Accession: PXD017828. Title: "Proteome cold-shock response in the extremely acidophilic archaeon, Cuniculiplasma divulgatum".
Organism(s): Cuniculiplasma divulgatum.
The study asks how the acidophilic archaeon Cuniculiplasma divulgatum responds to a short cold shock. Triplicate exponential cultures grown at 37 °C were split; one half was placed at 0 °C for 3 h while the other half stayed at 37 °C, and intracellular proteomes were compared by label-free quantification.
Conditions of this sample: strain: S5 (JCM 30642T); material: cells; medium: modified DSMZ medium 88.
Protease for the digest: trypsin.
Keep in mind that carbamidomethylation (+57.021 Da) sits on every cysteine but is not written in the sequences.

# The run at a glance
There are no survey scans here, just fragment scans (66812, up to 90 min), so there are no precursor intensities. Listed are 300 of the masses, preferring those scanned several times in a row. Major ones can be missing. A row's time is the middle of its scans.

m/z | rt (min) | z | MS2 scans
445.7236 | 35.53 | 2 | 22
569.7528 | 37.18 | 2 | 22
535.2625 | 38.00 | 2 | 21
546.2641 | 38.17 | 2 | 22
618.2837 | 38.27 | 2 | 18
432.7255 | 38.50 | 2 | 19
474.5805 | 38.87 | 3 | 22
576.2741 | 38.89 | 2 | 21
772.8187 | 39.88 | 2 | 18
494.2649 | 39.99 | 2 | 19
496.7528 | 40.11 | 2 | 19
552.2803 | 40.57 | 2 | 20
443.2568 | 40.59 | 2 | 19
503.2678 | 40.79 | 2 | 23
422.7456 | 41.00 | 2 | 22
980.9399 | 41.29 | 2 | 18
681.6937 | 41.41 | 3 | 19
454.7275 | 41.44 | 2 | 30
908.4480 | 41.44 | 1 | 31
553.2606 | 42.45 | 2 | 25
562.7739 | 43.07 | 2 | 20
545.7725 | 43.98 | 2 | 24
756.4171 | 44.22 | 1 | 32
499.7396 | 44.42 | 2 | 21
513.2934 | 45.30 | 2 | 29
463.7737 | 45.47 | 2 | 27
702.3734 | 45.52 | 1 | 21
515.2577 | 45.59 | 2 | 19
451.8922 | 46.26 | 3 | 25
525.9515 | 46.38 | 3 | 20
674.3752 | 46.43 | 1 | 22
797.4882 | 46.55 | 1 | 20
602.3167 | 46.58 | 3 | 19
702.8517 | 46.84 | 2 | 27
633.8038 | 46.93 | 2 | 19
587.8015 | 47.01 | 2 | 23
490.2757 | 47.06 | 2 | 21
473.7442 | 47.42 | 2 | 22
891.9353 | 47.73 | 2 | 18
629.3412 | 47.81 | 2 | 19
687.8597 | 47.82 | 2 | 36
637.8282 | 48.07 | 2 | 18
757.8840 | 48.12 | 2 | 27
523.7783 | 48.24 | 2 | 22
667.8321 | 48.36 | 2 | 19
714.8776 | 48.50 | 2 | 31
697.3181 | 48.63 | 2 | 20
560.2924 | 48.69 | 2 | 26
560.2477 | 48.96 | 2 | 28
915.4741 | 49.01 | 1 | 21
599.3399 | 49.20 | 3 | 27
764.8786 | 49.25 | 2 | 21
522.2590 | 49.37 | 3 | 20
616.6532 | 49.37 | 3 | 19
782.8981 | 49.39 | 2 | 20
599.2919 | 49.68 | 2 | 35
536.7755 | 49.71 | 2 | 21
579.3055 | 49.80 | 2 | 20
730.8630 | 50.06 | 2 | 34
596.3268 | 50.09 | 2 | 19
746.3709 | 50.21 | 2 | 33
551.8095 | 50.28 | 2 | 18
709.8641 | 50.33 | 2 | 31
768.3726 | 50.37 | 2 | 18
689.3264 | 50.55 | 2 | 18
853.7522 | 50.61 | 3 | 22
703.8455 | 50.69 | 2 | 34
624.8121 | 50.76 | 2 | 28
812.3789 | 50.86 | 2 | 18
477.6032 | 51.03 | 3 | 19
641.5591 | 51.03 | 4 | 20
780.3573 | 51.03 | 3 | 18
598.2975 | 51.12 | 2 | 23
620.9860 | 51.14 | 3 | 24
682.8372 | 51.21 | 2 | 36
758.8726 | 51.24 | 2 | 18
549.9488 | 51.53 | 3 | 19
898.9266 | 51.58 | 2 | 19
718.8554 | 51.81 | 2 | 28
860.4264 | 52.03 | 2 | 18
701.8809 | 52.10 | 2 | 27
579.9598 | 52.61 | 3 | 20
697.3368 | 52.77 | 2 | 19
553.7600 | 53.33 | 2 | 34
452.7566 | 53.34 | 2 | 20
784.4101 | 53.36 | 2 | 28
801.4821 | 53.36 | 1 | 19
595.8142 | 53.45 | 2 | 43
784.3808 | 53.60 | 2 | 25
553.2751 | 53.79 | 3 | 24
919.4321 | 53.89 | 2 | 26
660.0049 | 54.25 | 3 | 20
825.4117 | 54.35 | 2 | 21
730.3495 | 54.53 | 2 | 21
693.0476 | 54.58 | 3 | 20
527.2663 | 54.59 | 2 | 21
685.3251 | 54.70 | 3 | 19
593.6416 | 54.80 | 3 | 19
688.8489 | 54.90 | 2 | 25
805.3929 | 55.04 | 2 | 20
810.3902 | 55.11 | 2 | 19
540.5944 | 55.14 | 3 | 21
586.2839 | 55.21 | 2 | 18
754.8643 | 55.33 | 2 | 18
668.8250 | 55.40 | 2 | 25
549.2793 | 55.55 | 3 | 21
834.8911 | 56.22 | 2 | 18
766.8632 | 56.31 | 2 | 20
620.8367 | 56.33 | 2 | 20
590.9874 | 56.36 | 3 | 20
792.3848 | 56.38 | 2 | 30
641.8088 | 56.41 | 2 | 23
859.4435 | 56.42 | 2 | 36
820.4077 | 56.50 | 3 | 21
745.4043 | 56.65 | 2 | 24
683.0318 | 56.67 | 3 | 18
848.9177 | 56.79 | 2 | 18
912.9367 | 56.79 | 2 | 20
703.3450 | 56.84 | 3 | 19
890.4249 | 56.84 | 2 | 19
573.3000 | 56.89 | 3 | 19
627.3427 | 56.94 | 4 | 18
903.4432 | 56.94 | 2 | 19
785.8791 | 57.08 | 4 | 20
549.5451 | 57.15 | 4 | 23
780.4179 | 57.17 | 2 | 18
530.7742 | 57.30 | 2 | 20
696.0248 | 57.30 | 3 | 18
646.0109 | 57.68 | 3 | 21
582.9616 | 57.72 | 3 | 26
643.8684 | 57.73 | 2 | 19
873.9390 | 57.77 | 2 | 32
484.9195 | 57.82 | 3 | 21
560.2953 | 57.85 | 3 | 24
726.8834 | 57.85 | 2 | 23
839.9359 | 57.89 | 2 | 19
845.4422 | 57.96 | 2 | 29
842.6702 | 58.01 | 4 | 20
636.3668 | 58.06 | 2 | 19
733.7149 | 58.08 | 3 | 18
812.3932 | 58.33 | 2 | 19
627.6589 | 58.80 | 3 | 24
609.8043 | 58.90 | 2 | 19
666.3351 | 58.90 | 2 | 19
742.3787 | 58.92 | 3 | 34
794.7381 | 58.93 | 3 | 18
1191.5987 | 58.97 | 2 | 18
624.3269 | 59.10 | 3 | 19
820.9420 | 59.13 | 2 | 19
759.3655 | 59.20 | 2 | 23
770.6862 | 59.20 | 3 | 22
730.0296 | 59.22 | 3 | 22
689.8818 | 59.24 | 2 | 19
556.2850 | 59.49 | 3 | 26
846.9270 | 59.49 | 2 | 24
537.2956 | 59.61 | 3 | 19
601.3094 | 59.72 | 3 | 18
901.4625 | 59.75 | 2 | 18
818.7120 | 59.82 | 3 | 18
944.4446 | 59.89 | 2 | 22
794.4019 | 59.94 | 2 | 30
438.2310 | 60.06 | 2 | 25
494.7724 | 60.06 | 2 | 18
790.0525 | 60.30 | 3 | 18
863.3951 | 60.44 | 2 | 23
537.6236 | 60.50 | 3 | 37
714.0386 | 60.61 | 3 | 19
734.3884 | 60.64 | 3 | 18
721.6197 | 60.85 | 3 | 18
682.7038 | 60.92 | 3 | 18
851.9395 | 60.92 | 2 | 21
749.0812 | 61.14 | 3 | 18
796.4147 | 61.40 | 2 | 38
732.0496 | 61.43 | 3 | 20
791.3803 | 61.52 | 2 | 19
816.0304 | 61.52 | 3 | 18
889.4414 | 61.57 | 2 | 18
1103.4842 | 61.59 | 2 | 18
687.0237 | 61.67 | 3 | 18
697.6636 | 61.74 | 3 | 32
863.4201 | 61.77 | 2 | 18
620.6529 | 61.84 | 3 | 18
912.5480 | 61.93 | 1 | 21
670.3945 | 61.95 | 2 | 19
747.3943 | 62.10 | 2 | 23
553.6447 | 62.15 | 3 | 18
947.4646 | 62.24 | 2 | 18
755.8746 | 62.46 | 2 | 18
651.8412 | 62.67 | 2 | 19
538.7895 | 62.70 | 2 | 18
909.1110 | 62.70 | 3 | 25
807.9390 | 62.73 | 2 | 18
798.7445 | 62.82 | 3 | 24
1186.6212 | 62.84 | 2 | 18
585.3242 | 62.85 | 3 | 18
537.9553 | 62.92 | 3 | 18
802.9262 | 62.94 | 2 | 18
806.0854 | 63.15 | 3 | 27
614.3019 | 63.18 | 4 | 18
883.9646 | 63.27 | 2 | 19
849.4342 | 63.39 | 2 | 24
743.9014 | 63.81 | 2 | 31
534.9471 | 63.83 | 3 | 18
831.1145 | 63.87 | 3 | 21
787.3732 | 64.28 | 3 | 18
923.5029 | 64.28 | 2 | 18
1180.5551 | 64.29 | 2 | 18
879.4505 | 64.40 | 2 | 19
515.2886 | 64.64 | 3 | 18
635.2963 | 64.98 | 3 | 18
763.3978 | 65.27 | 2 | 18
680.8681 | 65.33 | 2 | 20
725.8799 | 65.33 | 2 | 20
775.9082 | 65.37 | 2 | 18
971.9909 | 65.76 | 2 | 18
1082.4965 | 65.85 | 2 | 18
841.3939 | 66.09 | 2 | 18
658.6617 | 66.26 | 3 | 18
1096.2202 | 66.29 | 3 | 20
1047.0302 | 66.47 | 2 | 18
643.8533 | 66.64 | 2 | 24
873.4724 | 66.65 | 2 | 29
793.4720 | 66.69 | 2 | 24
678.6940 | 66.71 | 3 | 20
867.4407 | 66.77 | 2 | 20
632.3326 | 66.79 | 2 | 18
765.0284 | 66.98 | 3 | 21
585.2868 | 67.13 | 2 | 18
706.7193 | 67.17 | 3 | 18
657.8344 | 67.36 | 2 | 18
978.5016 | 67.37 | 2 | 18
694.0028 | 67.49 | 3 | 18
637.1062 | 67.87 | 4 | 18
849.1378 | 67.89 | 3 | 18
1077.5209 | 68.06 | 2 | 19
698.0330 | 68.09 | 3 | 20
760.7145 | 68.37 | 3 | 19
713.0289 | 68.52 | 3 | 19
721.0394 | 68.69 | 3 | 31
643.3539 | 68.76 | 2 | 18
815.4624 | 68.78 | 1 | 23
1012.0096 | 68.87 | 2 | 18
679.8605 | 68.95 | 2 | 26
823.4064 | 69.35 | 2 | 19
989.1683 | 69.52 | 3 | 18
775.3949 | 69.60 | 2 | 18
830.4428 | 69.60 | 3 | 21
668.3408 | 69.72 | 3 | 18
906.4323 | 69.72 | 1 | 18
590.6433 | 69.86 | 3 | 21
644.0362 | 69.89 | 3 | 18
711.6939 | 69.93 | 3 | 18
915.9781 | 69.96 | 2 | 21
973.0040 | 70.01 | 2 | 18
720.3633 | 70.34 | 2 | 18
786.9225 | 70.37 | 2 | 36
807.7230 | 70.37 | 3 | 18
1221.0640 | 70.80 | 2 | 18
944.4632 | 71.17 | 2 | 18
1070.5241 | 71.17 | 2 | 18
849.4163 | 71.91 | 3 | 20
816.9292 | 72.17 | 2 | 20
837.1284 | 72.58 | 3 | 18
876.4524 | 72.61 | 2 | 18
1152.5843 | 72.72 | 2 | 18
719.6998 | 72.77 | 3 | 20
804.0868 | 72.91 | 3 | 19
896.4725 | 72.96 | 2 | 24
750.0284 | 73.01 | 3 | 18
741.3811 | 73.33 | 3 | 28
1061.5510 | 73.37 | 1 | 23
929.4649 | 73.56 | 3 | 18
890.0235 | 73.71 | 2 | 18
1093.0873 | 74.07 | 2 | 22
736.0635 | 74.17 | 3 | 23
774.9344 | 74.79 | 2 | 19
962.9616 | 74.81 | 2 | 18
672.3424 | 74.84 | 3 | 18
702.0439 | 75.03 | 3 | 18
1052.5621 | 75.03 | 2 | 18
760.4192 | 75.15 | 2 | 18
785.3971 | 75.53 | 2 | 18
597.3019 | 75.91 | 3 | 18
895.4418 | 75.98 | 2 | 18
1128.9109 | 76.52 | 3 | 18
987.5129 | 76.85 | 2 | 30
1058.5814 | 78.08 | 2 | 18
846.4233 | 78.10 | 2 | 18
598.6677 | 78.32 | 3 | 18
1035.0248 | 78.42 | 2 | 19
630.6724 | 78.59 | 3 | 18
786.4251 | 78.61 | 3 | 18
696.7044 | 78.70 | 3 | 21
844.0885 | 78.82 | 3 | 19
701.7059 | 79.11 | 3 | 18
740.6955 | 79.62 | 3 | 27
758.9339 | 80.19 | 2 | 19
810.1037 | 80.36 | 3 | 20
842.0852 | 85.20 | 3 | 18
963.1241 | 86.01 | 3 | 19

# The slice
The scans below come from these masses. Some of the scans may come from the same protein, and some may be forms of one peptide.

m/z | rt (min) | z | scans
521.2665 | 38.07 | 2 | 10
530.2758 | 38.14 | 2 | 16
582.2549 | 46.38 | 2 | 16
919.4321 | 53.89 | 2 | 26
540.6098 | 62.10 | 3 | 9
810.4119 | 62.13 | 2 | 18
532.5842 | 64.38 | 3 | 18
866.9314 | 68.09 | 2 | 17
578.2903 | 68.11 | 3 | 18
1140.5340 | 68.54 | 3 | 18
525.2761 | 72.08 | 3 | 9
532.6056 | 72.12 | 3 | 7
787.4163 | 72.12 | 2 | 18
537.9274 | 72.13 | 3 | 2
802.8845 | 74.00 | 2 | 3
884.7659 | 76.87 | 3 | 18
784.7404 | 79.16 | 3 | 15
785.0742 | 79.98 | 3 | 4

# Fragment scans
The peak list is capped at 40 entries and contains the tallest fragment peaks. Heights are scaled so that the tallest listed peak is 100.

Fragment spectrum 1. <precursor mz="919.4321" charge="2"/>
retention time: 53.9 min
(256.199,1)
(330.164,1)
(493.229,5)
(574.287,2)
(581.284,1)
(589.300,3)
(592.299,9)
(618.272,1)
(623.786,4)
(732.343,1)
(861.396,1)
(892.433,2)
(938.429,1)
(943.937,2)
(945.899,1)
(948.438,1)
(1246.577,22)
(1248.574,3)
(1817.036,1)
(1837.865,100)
Leading candidate: SLEYVPNSPTMMNAGAR 0.90
Protein: Vitamin B12-dependent ribonucleotide reductase (CPM_1941, A0A1N5WV52)
Assignments: b3 330.164, b4 493.229, b5-H2O 574.287, b5 592.299, y12^2 623.786, y9 948.438, y12 1246.577, precursor 1837.865

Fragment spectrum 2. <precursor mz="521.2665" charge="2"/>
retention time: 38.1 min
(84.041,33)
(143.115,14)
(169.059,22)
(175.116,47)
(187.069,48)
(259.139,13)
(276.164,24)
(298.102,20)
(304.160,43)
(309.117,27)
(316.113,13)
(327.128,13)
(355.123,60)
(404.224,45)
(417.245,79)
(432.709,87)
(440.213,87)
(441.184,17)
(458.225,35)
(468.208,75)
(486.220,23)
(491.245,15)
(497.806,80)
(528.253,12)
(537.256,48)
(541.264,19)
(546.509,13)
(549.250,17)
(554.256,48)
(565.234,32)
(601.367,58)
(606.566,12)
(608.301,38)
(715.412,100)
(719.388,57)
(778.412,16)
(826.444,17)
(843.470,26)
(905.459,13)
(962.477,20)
Leading candidate: ES[-18.0106]QNLAIER 0.50 / E[-18.0106]SQNLAIER 0.40
The doubt is over which residue is modified.
Protein: Vitamin B12-dependent ribonucleotide reductase (CPM_1941, A0A1N5WV52)
Assignments under the best match: y1 175.116, y2 304.160, b3-H2O 309.117, b3 327.128, y3 417.245, b5 554.256, y5 601.367, y6 715.412, y7-NH3 826.444, y7 843.470

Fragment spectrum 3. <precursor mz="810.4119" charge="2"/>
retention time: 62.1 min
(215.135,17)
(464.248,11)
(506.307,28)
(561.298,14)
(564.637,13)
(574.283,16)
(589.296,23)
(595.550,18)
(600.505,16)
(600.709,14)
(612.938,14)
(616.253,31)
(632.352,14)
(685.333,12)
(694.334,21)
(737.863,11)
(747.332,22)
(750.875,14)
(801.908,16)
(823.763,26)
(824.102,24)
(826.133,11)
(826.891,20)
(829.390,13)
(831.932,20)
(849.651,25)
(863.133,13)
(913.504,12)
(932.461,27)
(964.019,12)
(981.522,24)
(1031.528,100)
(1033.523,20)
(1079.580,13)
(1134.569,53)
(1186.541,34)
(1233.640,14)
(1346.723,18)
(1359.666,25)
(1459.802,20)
Leading candidate: FLDNVVDANNFPVR 0.90
Protein: Vitamin B12-dependent ribonucleotide reductase (CPM_1941, A0A1N5WV52)
Assignments: b5 589.296, y5 632.352, y8 932.461, y9 1031.528, y12 1359.666

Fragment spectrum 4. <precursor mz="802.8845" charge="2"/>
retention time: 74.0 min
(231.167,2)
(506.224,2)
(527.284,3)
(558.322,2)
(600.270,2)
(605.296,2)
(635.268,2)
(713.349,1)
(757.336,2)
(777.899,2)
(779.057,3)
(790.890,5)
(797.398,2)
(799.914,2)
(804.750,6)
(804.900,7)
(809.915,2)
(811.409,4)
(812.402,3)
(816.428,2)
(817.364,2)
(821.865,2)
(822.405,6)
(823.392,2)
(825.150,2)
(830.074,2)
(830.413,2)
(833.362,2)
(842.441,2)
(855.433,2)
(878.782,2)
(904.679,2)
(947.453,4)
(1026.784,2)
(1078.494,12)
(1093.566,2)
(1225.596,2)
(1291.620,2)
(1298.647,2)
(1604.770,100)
Leading candidate: IAENVMSFLDLESH 0.90
Protein: Vitamin B12-dependent ribonucleotide reductase (CPM_1941, A0A1N5WV52)
Assignments: b5 527.284, y5 600.270, y6 713.349, y8 947.453, y9 1078.494, y11 1291.620, precursor 1604.770

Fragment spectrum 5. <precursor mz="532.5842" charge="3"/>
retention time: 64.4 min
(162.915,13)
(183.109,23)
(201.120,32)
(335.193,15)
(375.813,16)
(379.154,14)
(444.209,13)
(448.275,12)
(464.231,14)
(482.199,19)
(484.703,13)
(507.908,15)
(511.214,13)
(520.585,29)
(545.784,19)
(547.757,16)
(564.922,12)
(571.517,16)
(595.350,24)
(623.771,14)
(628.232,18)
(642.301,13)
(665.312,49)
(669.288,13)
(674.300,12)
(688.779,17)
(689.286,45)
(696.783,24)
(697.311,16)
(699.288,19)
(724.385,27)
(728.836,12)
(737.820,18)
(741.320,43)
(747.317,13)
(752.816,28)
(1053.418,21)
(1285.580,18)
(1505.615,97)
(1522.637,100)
Leading candidate: YDHPDIMEFITSK 0.90
Protein: Vitamin B12-dependent ribonucleotide reductase (CPM_1941, A0A1N5WV52)
Assignments: y3 335.193, y4 448.275, y5 595.350, b5 628.232, y6 724.385, b6 741.320

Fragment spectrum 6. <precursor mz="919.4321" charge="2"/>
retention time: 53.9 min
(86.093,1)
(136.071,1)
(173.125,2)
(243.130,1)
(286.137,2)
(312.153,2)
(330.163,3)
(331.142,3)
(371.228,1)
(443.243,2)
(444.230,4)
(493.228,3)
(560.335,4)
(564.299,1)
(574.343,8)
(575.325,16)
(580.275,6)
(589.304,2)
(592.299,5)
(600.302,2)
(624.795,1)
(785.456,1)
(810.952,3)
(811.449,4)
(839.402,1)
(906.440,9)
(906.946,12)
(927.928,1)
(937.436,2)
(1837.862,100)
Same precursor as scan 1 and at about the same time. Recurring here: that scan's b3, b4 and b5.
Leading candidate: SLEYVPNSPTMMNAGAR 0.60
Protein: Vitamin B12-dependent ribonucleotide reductase (CPM_1941, A0A1N5WV52), if the peptide is right
Assignments: b3-H2O 312.153, b3 330.163, b4 493.228, a5 564.299, b5 592.299, precursor 1837.862

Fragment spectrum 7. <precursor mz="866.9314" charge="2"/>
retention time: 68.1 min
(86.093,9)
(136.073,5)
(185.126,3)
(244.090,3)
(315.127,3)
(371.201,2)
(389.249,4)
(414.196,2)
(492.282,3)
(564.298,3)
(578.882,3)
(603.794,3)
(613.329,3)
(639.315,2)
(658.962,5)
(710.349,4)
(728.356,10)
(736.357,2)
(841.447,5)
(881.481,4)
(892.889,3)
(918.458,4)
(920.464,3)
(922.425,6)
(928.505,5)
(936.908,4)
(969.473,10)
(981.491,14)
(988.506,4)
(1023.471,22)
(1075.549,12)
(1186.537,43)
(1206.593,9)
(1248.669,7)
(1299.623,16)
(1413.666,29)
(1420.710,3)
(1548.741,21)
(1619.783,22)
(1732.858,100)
Against scan 4, the neutral mass is about 128.09 Da heavier. Shifted by that mass: scan 4's y5 to 728.356 (y6 here), y6 to 841.447 (y7 here), y8 to 1075.549 (y9 here), y9 to 1206.593 (y10 here).
Leading candidate: IAENVMSFLDLESHK 0.99
Protein: Vitamin B12-dependent ribonucleotide reductase (CPM_1941, A0A1N5WV52)
Assignments: b2 185.126, int(AEN) 315.127, y3 371.201, int(AENV) 414.196, y10^2 603.794, y5 613.329, y12^2 710.349, y6 728.356, y7 841.447, y8 988.506, y9 1075.549, y10 1206.593, y13 1548.741, y14 1619.783, precursor 1732.858

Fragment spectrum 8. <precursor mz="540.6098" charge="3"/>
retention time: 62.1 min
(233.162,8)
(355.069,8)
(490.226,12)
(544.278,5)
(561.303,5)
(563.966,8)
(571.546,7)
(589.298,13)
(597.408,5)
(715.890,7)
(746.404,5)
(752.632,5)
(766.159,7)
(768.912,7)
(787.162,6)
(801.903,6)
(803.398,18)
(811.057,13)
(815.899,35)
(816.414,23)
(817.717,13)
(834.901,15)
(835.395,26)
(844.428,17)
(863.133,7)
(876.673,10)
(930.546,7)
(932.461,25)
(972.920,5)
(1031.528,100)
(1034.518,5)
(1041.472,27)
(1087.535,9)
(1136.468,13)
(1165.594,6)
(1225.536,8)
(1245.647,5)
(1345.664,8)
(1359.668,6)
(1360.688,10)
Same neutral mass as scan 3, in a different charge state and at about the same time. Shared peaks include that scan's b5, y8, y9 and y12.
Leading candidate: FLDNVVDANNFPVR 0.90
Protein: Vitamin B12-dependent ribonucleotide reductase (CPM_1941, A0A1N5WV52)
Assignments: a2 233.162, b4 490.226, a5 561.303, b5 589.298, y6 746.404, b7 803.398, y8 932.461, y9 1031.528, y12 1359.668

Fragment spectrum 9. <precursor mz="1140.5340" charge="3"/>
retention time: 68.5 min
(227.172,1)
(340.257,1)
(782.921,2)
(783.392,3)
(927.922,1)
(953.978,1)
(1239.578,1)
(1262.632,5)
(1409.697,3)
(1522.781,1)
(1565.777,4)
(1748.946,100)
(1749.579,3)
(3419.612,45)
Leading candidate: NIADIEATNPCGEQPLMPYESCNLGSINLAK 0.60
Protein: Vitamin B12-dependent ribonucleotide reductase (CPM_1941, A0A1N5WV52), if the peptide is right
Assignments: y14^2 783.392, y17^2 953.978, y22^2 1239.578, y14 1565.777, precursor 3419.612

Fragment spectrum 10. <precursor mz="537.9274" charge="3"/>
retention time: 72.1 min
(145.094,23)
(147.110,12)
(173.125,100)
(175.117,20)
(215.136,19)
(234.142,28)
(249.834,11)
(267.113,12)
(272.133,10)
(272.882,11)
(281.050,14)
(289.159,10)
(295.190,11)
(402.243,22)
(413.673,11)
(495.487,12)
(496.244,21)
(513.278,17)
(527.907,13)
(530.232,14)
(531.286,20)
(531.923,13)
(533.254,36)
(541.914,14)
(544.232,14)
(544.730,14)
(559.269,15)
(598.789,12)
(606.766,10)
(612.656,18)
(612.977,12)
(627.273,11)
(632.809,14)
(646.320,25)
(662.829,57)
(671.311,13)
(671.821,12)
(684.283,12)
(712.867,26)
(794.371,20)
Leading candidate: TADPGLIFLDEINR with a calcium ion in place of two protons (+37.947 Da) (unlocalised) 0.40
Protein: Vitamin B12-dependent ribonucleotide reductase (CPM_1941, A0A1N5WV52), if the peptide is right
Assignments: a2 145.094, y1 175.117, y2-NH3 272.133, y2 289.159, y3 402.243, y4-H2O 513.278, y4 531.286, precursor-H2O^3 531.923, y11^2 662.829

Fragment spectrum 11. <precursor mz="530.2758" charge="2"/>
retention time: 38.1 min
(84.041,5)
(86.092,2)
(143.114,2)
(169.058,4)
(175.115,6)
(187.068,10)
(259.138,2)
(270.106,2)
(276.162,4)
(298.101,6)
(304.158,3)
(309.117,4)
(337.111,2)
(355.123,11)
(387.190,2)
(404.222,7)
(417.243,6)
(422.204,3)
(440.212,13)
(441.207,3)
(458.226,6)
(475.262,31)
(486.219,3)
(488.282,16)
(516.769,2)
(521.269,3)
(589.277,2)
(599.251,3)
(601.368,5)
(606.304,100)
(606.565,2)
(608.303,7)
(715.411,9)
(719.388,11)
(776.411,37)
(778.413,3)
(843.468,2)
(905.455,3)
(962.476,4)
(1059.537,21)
Leading candidate: ESQNLAIER 0.90
Protein: Vitamin B12-dependent ribonucleotide reductase (CPM_1941, A0A1N5WV52)
Assignments: y2 304.158, y3 417.243, y4 488.282, precursor-H2O^2 521.269, y5 601.368, y6 715.411, y7 843.468, precursor 1059.537

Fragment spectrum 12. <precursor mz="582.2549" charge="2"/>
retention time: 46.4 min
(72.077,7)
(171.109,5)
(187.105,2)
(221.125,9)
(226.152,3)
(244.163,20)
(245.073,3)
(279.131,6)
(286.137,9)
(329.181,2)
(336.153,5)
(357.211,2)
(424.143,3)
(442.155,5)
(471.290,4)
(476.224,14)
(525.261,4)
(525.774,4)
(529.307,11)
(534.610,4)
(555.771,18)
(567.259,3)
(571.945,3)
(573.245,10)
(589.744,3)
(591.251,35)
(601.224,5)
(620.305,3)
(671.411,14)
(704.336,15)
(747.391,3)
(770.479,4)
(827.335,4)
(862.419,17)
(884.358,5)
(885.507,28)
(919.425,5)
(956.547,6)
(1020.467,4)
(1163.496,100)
Leading candidate: EDNTIDWDR 0.99
Protein: Vitamin B12-dependent ribonucleotide reductase (CPM_1941, A0A1N5WV52)
Assignments: b2 245.073, int(NTI) 329.181, b4-H2O 442.155, y3 476.224, b5 573.245, y4 591.251, y5 704.336, y7 919.425, precursor 1163.496

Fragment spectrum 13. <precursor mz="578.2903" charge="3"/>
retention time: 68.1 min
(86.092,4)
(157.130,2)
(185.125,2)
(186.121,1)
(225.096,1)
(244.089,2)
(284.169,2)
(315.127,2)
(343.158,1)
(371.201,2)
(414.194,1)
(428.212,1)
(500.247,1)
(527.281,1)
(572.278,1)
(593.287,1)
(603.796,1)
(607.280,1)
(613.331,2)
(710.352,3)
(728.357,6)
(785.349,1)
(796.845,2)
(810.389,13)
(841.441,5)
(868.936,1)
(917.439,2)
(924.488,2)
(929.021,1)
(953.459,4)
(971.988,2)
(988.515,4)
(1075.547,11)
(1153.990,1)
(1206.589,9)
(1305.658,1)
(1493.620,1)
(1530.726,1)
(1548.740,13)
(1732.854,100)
Same neutral mass as scan 7, at another charge and at about the same time. Recurring here: that scan's y6, y7, y8, y9, y10, y10^2, y12^2 and y13.
Leading candidate: IAENVMSFLDLESHK 0.99
Protein: Vitamin B12-dependent ribonucleotide reductase (CPM_1941, A0A1N5WV52)
Assignments: b2 185.125, y2 284.169, int(AEN) 315.127, y3 371.201, b4 428.212, y4 500.247, b5 527.281, precursor-H2O^3 572.278, y10^2 603.796, y5 613.331, y12^2 710.352, y6 728.357, y14^2 810.389, y7 841.441, y8 988.515, y9 1075.547, y10 1206.589, y11 1305.658, y13-H2O 1530.726, y13 1548.740, precursor 1732.854

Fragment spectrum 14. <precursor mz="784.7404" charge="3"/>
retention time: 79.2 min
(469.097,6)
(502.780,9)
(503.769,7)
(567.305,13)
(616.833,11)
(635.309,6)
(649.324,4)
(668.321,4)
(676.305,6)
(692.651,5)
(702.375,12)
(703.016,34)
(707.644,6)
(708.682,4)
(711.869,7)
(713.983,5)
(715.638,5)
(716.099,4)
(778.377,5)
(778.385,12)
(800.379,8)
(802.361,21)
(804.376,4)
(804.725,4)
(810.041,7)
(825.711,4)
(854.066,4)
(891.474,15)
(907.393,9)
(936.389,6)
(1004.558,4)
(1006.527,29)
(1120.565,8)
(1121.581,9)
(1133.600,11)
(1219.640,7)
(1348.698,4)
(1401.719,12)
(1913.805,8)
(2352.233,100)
Leading candidate: HVLNGQELIEVNPLFEEIMK 0.90
Protein: Vitamin B12-dependent ribonucleotide reductase (CPM_1941, A0A1N5WV52)
Assignments: b9^2 502.780, y8^2 503.769, b10^2 567.305, b11^2 616.833, y5 649.324, y6-H2O 778.377, b7 778.385, b8 891.474, b9 1004.558, y8 1006.527, y9 1120.565, b10 1133.600, y10 1219.640, y11 1348.698, precursor 2352.233

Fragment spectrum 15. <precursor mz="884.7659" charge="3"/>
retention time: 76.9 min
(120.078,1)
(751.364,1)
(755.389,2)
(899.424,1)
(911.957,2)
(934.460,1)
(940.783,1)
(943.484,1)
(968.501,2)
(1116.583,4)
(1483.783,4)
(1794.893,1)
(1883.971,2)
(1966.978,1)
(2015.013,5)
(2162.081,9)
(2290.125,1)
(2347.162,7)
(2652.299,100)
Leading candidate: GTFGQFMDFIYTKPTIAEDTIEK 0.90
Protein: Vitamin B12-dependent ribonucleotide reductase (CPM_1941, A0A1N5WV52)
Assignments: y10 1116.583, y16 1883.971, y17 2015.013, y18 2162.081, y19 2290.125, y20 2347.162, precursor 2652.299

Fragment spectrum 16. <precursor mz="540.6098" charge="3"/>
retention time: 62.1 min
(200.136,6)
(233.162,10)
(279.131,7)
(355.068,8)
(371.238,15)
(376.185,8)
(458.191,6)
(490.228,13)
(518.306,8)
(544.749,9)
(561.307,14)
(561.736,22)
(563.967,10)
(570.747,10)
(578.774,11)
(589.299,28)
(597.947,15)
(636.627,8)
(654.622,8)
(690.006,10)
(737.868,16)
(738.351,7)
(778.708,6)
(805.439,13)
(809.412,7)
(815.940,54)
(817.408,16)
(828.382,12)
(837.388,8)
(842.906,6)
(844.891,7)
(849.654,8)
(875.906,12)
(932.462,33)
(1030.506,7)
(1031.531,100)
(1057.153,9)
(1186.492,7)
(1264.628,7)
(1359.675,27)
Same precursor as scan 8 and at about the same time. Shared peaks include scan 8's b4, b5, y8, y9 and y12.
Leading candidate: FLDNVVDANNFPVR 0.99
Protein: Vitamin B12-dependent ribonucleotide reductase (CPM_1941, A0A1N5WV52)
Assignments: a2 233.162, y3 371.238, b3 376.185, b4 490.228, y4 518.306, b5 589.299, y8 932.462, y9 1031.531, y12 1359.675

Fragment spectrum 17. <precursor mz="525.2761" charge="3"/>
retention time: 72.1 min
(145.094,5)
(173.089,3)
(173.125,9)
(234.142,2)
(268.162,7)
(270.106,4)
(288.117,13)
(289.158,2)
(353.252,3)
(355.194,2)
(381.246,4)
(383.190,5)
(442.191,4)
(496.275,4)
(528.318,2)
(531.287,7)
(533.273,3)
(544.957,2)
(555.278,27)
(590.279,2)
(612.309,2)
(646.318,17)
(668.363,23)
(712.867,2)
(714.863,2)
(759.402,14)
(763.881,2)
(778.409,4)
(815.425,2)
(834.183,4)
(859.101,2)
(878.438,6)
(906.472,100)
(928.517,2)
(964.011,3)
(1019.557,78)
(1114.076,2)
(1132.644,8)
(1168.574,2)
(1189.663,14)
Leading candidate: TADPGLIFLDEINR 0.99
Protein: Vitamin B12-dependent ribonucleotide reductase (CPM_1941, A0A1N5WV52)
Assignments: b2 173.089, b3-H2O 270.106, b3 288.117, y2 289.158, b5 442.191, int(PGLIF) 528.318, y4 531.287, b6 555.278, y5 646.318, b7 668.363, y6 759.402, b8 815.425, y7 906.472, b9 928.517, y8 1019.557, y9 1132.644, y10 1189.663

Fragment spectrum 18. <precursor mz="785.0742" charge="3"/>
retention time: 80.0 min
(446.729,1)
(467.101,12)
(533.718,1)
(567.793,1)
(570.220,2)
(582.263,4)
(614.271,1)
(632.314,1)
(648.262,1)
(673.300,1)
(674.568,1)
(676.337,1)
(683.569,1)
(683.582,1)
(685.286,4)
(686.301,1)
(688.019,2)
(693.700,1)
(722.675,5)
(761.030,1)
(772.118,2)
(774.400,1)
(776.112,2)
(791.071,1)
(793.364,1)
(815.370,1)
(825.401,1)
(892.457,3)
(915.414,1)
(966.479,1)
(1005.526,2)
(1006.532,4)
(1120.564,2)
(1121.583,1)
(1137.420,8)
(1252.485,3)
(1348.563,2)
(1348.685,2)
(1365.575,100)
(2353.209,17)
Compared with scan 14, the neutral mass is about 1.00 Da heavier. Recurring here: scan 14's y8, y9 and y11. Moved by the same mass, divided by the ion's charge: scan 14's b8 to 892.457, b10^2 to 567.793.
Leading candidate: HVLN[+0.9840]GQELIEVNPLFEEIMK 0.70 / HVLNGQ[+0.9840]ELIEVNPLFEEIMK 0.10
The doubt is over which residue is modified.
Protein: Vitamin B12-dependent ribonucleotide reductase (CPM_1941, A0A1N5WV52), if the peptide is right
Assignments under the best match: b8^2 446.729, b10^2 567.793, b6-H2O 632.314, b8 892.457, b9 1005.526, y8 1006.532, y9 1120.564, y11 1348.685, precursor 2353.209

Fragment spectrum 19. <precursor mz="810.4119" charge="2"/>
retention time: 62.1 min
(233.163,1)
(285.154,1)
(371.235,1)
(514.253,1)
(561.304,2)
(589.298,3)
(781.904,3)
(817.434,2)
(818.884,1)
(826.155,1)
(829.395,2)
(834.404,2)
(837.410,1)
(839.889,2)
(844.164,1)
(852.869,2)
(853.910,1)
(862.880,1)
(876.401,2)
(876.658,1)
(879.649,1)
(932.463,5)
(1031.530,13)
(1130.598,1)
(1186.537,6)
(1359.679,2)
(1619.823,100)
The same precursor as scan 3 and at about the same time. Shared peaks include that scan's b5, y8, y9 and y12.
Leading candidate: FLDNVVDANNFPVR 0.90
Protein: Vitamin B12-dependent ribonucleotide reductase (CPM_1941, A0A1N5WV52)
Assignments: a2 233.163, a5 561.304, b5 589.298, y7 817.434, y8 932.463, y9 1031.530, y10 1130.598, y12 1359.679, precursor 1619.823

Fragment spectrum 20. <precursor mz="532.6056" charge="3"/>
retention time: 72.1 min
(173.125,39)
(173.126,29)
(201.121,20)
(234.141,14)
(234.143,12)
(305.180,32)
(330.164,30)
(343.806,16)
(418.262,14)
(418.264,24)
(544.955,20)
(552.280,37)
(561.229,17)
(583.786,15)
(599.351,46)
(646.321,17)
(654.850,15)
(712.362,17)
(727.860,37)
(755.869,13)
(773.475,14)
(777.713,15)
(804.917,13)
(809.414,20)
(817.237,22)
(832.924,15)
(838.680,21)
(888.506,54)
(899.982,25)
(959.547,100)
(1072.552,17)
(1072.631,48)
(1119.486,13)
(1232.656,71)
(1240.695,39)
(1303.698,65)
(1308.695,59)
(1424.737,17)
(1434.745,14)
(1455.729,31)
Leading candidate: unassigned

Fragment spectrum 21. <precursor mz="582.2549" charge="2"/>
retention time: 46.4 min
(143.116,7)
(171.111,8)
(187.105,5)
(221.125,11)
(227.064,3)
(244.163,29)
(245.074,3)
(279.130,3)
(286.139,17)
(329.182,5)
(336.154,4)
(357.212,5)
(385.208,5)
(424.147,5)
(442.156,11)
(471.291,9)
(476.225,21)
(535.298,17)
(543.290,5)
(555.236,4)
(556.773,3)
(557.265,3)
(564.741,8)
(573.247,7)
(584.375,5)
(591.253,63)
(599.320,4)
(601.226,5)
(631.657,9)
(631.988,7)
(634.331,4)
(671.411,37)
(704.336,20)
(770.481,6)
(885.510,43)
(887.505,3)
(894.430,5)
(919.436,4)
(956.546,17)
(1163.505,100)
Same precursor as scan 12 and at about the same time. The peaks in common include scan 12's b2, b5, y3, y4, y5 and y7.
Leading candidate: EDNTIDWDR 0.99
Protein: Vitamin B12-dependent ribonucleotide reductase (CPM_1941, A0A1N5WV52)
Assignments: b2-H2O 227.064, b2 245.074, int(NTI) 329.182, b4-H2O 442.156, y3 476.225, b5-H2O 555.236, b5 573.247, y4 591.253, y5 704.336, y7 919.436

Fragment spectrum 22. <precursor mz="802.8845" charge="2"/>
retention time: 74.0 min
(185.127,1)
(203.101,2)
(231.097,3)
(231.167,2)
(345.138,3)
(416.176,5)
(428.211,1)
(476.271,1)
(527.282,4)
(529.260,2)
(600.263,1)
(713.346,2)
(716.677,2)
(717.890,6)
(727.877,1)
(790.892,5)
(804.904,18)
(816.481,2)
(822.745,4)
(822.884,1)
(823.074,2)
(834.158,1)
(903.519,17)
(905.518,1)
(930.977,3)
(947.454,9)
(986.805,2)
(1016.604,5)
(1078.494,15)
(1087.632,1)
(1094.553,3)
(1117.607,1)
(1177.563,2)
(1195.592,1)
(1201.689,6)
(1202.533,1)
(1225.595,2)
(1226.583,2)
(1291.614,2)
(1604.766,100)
Same precursor as scan 4 and at about the same time. Shared peaks include that scan's b5, y5, y6, y8, y9 and y11.
Leading candidate: IAENVMSFLDLESH 0.99
Protein: Vitamin B12-dependent ribonucleotide reductase (CPM_1941, A0A1N5WV52)
Assignments: b2 185.127, b4 428.211, b5 527.282, y5 600.263, y6 713.346, y8 947.454, y9 1078.494, y10 1177.563, y11 1291.614, precursor 1604.766

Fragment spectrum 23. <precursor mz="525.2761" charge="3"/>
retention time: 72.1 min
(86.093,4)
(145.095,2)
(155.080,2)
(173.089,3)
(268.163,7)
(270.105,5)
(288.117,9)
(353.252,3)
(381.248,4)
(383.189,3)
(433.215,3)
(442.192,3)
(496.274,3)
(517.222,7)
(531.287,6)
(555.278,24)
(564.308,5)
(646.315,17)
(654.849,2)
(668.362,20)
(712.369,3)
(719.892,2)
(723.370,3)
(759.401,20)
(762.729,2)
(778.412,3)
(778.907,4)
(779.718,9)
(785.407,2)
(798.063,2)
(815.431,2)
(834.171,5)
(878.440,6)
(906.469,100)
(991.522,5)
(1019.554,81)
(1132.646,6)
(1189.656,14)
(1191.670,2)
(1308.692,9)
The same precursor as scan 17 and at about the same time. Shared peaks include that scan's b8, y4, y5, y6, y7, y8, y9 and y10.
Leading candidate: TADPGLIFLDEINR 0.99
Protein: Vitamin B12-dependent ribonucleotide reductase (CPM_1941, A0A1N5WV52)
Assignments: a2 145.095, b2-H2O 155.080, b2 173.089, int(PGL) 268.163, b3-H2O 270.105, b3 288.117, int(PGLI) 381.248, b5 442.192, y4 531.287, b6 555.278, y5 646.315, b7 668.362, y6 759.401, b8 815.431, y7 906.469, y8 1019.554, y9 1132.646, y10 1189.656

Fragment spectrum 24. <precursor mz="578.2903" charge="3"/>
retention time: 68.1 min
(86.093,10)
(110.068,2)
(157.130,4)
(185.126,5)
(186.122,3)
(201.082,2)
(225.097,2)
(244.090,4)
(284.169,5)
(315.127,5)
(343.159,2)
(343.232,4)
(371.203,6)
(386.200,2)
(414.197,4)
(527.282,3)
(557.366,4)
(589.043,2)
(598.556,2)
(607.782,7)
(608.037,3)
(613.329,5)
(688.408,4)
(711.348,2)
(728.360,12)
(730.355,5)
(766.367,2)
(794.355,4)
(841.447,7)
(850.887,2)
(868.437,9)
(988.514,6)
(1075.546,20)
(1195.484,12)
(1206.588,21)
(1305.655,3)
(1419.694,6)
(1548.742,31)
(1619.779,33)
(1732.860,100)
The same precursor as scan 13 and at about the same time. Recurring here: that scan's y5, y6, y7, y8, y9, y10, y11 and y13.
Leading candidate: IAENVMSFLDLESHK 0.99
Protein: Vitamin B12-dependent ribonucleotide reductase (CPM_1941, A0A1N5WV52)
Assignments: b2 185.126, int(SH) 225.097, y2 284.169, y3 371.203, int(AENV) 414.197, b5 527.282, y5 613.329, y6 728.360, y13-NH3^2 766.367, y7 841.447, y8 988.514, y9 1075.546, y10 1206.588, y11 1305.655, y12 1419.694, y13 1548.742, y14 1619.779, precursor 1732.860

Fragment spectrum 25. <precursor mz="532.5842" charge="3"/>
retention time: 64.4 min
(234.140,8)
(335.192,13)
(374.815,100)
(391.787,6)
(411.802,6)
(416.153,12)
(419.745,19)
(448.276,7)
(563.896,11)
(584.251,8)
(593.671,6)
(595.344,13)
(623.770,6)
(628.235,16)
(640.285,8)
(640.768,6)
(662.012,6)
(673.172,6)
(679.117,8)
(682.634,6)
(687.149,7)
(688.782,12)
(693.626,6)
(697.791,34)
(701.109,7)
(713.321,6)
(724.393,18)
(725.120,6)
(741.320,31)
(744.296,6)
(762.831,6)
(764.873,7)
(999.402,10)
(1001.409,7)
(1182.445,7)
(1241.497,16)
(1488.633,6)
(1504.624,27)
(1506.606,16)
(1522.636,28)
Same precursor as scan 5 and at about the same time. The peaks in common include scan 5's b5, b6, y3, y4, y5 and y6.
Leading candidate: YDHPDIMEFITSK 0.99
Protein: Vitamin B12-dependent ribonucleotide reductase (CPM_1941, A0A1N5WV52)
Assignments: y3 335.192, b3 416.153, y4 448.276, y5 595.344, b5 628.235, a6 713.321, y6 724.393, b6 741.320, b8 1001.409

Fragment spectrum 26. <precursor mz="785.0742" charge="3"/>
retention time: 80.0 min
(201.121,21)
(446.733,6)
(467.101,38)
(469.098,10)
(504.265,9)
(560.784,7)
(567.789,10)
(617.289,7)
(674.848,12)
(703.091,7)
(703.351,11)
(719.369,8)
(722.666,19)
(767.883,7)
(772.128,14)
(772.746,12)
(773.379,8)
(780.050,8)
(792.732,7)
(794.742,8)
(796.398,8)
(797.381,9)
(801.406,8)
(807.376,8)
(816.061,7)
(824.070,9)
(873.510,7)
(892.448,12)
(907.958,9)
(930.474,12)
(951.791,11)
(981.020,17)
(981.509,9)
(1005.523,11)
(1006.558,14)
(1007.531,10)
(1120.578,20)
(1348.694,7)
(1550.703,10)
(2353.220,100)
Leading candidate: HVLN[+0.9840]GQELIEVNPLFEEIMK 0.45
Protein: Vitamin B12-dependent ribonucleotide reductase (CPM_1941, A0A1N5WV52), if the peptide is right
Assignments: b8^2 446.733, b5-H2O 504.265, y9^2 560.784, b10^2 567.789, y11^2 674.848, y6 796.398, b8 892.448, y15-NH3^2 907.958, b9 1005.523, y9 1120.578, y11 1348.694, precursor 2353.220

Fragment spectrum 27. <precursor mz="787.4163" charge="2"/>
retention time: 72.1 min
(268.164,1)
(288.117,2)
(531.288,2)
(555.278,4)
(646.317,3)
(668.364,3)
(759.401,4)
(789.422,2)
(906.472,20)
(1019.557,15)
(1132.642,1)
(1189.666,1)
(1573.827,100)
The same neutral mass as scan 17, at another charge and at about the same time. Recurring here: scan 17's b7, y4, y5, y6, y7, y8, y9 and y10.
Leading candidate: TADPGLIFLDEINR 0.99
Protein: Vitamin B12-dependent ribonucleotide reductase (CPM_1941, A0A1N5WV52)
Assignments: b3 288.117, y4 531.288, b6 555.278, y5 646.317, b7 668.364, y6 759.401, y7 906.472, y8 1019.557, y9 1132.642, y10 1189.666, precursor 1573.827

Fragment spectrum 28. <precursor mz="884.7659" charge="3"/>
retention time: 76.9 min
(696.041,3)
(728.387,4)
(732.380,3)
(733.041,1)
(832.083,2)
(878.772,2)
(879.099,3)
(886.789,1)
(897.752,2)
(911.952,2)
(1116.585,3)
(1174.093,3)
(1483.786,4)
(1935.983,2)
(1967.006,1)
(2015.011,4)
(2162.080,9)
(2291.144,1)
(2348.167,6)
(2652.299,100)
The same precursor as scan 15 and at about the same time. Recurring here: that scan's y10, y17 and y18.
Leading candidate: GTFGQFMDFIYTKPTIAEDTIEK 0.60
Protein: Vitamin B12-dependent ribonucleotide reductase (CPM_1941, A0A1N5WV52), if the peptide is right
Assignments: y21^3 832.083, precursor-H2O^3 878.772, precursor-NH3^3 879.099, y10 1116.585, y20^2 1174.093, y17 2015.011, y18 2162.080, precursor 2652.299

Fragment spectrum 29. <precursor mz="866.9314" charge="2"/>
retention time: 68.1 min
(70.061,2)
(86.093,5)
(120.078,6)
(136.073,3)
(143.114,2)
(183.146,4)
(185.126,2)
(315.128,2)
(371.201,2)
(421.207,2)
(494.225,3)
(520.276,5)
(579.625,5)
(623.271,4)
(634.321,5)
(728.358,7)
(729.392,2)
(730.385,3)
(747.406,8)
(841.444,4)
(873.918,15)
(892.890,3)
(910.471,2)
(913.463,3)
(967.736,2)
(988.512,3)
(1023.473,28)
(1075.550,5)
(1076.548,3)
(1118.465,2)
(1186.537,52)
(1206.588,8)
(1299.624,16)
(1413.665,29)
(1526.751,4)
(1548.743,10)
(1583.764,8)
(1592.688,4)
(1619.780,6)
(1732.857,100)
The same precursor as scan 7 and at about the same time. The peaks in common include that scan's y3, y6, y7, y8, y9, y10, y13 and y14.
Leading candidate: IAENVMSFLDLESHK 0.90
Protein: Vitamin B12-dependent ribonucleotide reductase (CPM_1941, A0A1N5WV52)
Assignments: b2 185.126, y3 371.201, y6 728.358, y7 841.444, y8 988.512, y9 1075.550, y9 M+1 1076.548, y10 1206.588, y13 1548.743, y14 1619.780, precursor 1732.857

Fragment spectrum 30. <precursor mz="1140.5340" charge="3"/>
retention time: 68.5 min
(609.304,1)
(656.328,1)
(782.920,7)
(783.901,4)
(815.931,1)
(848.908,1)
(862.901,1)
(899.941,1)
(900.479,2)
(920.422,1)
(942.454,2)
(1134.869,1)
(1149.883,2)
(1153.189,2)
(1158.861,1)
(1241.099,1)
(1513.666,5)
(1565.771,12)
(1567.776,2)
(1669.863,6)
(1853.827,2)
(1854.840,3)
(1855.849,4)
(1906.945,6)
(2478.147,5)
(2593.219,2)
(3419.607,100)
Leading candidate: NIADIEATNPCGEQPLMPYESCNLGSINLAK 0.60
Protein: Vitamin B12-dependent ribonucleotide reductase (CPM_1941, A0A1N5WV52), if the peptide is right
Assignments: b6 656.328, y15^2 848.908, b9 942.454, precursor-NH3^3 1134.869, b14 1513.666, y14 1565.771, b17 1854.840, b17 M+1 1855.849, y17 1906.945, y22 2478.147, precursor 3419.607

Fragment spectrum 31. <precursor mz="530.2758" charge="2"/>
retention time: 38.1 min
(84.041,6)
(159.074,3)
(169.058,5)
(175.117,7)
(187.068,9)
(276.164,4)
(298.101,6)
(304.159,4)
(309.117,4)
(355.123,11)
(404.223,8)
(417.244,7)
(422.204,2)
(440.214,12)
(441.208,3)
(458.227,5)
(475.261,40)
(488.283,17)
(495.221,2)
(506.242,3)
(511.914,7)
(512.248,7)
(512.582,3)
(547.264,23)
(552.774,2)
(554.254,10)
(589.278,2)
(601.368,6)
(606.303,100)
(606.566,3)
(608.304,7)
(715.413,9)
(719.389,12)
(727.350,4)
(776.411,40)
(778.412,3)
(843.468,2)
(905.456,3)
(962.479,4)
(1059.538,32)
Same precursor as scan 11 and at about the same time. The peaks in common include scan 11's y2, y3, y4, y5, y6 and y7.
Leading candidate: ESQNLAIER 0.90
Protein: Vitamin B12-dependent ribonucleotide reductase (CPM_1941, A0A1N5WV52)
Assignments: y1 175.117, y2 304.159, y3 417.244, y4 488.283, b5-H2O 554.254, y5 601.368, y6 715.413, y7 843.468, precursor 1059.538

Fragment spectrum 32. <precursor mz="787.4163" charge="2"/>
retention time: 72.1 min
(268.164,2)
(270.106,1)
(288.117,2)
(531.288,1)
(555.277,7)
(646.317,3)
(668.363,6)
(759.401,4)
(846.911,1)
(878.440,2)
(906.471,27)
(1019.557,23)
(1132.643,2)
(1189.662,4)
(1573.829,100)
The same precursor as scan 27 and at about the same time. Recurring here: scan 27's b7, y4, y5, y6, y7, y8, y9 and y10.
Leading candidate: TADPGLIFLDEINR 0.99
Protein: Vitamin B12-dependent ribonucleotide reductase (CPM_1941, A0A1N5WV52)
Assignments: int(PGL) 268.164, b3-H2O 270.106, b3 288.117, y4 531.288, b6 555.277, y5 646.317, b7 668.363, y6 759.401, y7 906.471, y8 1019.557, y9 1132.643, y10 1189.662, precursor 1573.829

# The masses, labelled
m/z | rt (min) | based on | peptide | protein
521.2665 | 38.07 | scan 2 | ES[-18.0106]QNLAIER (site uncertain) | Vitamin B12-dependent ribonucleotide reductase (A0A1N5WV52)
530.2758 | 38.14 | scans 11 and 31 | ESQNLAIER | Vitamin B12-dependent ribonucleotide reductase (A0A1N5WV52)
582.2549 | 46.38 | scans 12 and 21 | EDNTIDWDR | Vitamin B12-dependent ribonucleotide reductase (A0A1N5WV52)
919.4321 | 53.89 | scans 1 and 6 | SLEYVPNSPTMMNAGAR | Vitamin B12-dependent ribonucleotide reductase (A0A1N5WV52)
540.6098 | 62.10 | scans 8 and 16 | FLDNVVDANNFPVR | Vitamin B12-dependent ribonucleotide reductase (A0A1N5WV52)
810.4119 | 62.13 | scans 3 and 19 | FLDNVVDANNFPVR | Vitamin B12-dependent ribonucleotide reductase (A0A1N5WV52)
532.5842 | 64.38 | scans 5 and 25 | YDHPDIMEFITSK | Vitamin B12-dependent ribonucleotide reductase (A0A1N5WV52)
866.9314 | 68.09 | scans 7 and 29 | IAENVMSFLDLESHK | Vitamin B12-dependent ribonucleotide reductase (A0A1N5WV52)
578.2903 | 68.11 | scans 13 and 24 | IAENVMSFLDLESHK | Vitamin B12-dependent ribonucleotide reductase (A0A1N5WV52)
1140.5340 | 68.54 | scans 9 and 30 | NIADIEATNPCGEQPLMPYESCNLGSINLAK (uncertain) | Vitamin B12-dependent ribonucleotide reductase (A0A1N5WV52), if the peptide is right
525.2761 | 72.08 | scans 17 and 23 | TADPGLIFLDEINR | Vitamin B12-dependent ribonucleotide reductase (A0A1N5WV52)
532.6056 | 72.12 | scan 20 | not assigned | -
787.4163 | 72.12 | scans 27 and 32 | TADPGLIFLDEINR | Vitamin B12-dependent ribonucleotide reductase (A0A1N5WV52)
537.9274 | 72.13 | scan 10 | TADPGLIFLDEINR + a calcium ion in place of two protons (+37.947 Da) (site open) (only a guess) | Vitamin B12-dependent ribonucleotide reductase (A0A1N5WV52), if the peptide is right
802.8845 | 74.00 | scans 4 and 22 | IAENVMSFLDLESH | Vitamin B12-dependent ribonucleotide reductase (A0A1N5WV52)
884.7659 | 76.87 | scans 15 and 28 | GTFGQFMDFIYTKPTIAEDTIEK | Vitamin B12-dependent ribonucleotide reductase (A0A1N5WV52)
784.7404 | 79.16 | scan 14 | HVLNGQELIEVNPLFEEIMK | Vitamin B12-dependent ribonucleotide reductase (A0A1N5WV52)
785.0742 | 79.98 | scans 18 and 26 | HVLN[+0.9840]GQELIEVNPLFEEIMK (uncertain) | Vitamin B12-dependent ribonucleotide reductase (A0A1N5WV52), if the peptide is right

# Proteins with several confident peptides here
- Scans 1, 2, 3, 4, 5, 7, 8, 11, 12, 13, 14, 15, 16, 17, 19, 21, 22, 23, 24, 25, 27, 29, 31 and 32: 10 peptides of Vitamin B12-dependent ribonucleotide reductase (CPM_1941, A0A1N5WV52). These scans cover residues 199-221, 228-244, 334-346, 406-419, 459-467, 478-491, 529-552 and 605-624 of its 783 residues. Scans 6, 9, 10, 18, 26, 28 and 30 may belong here too.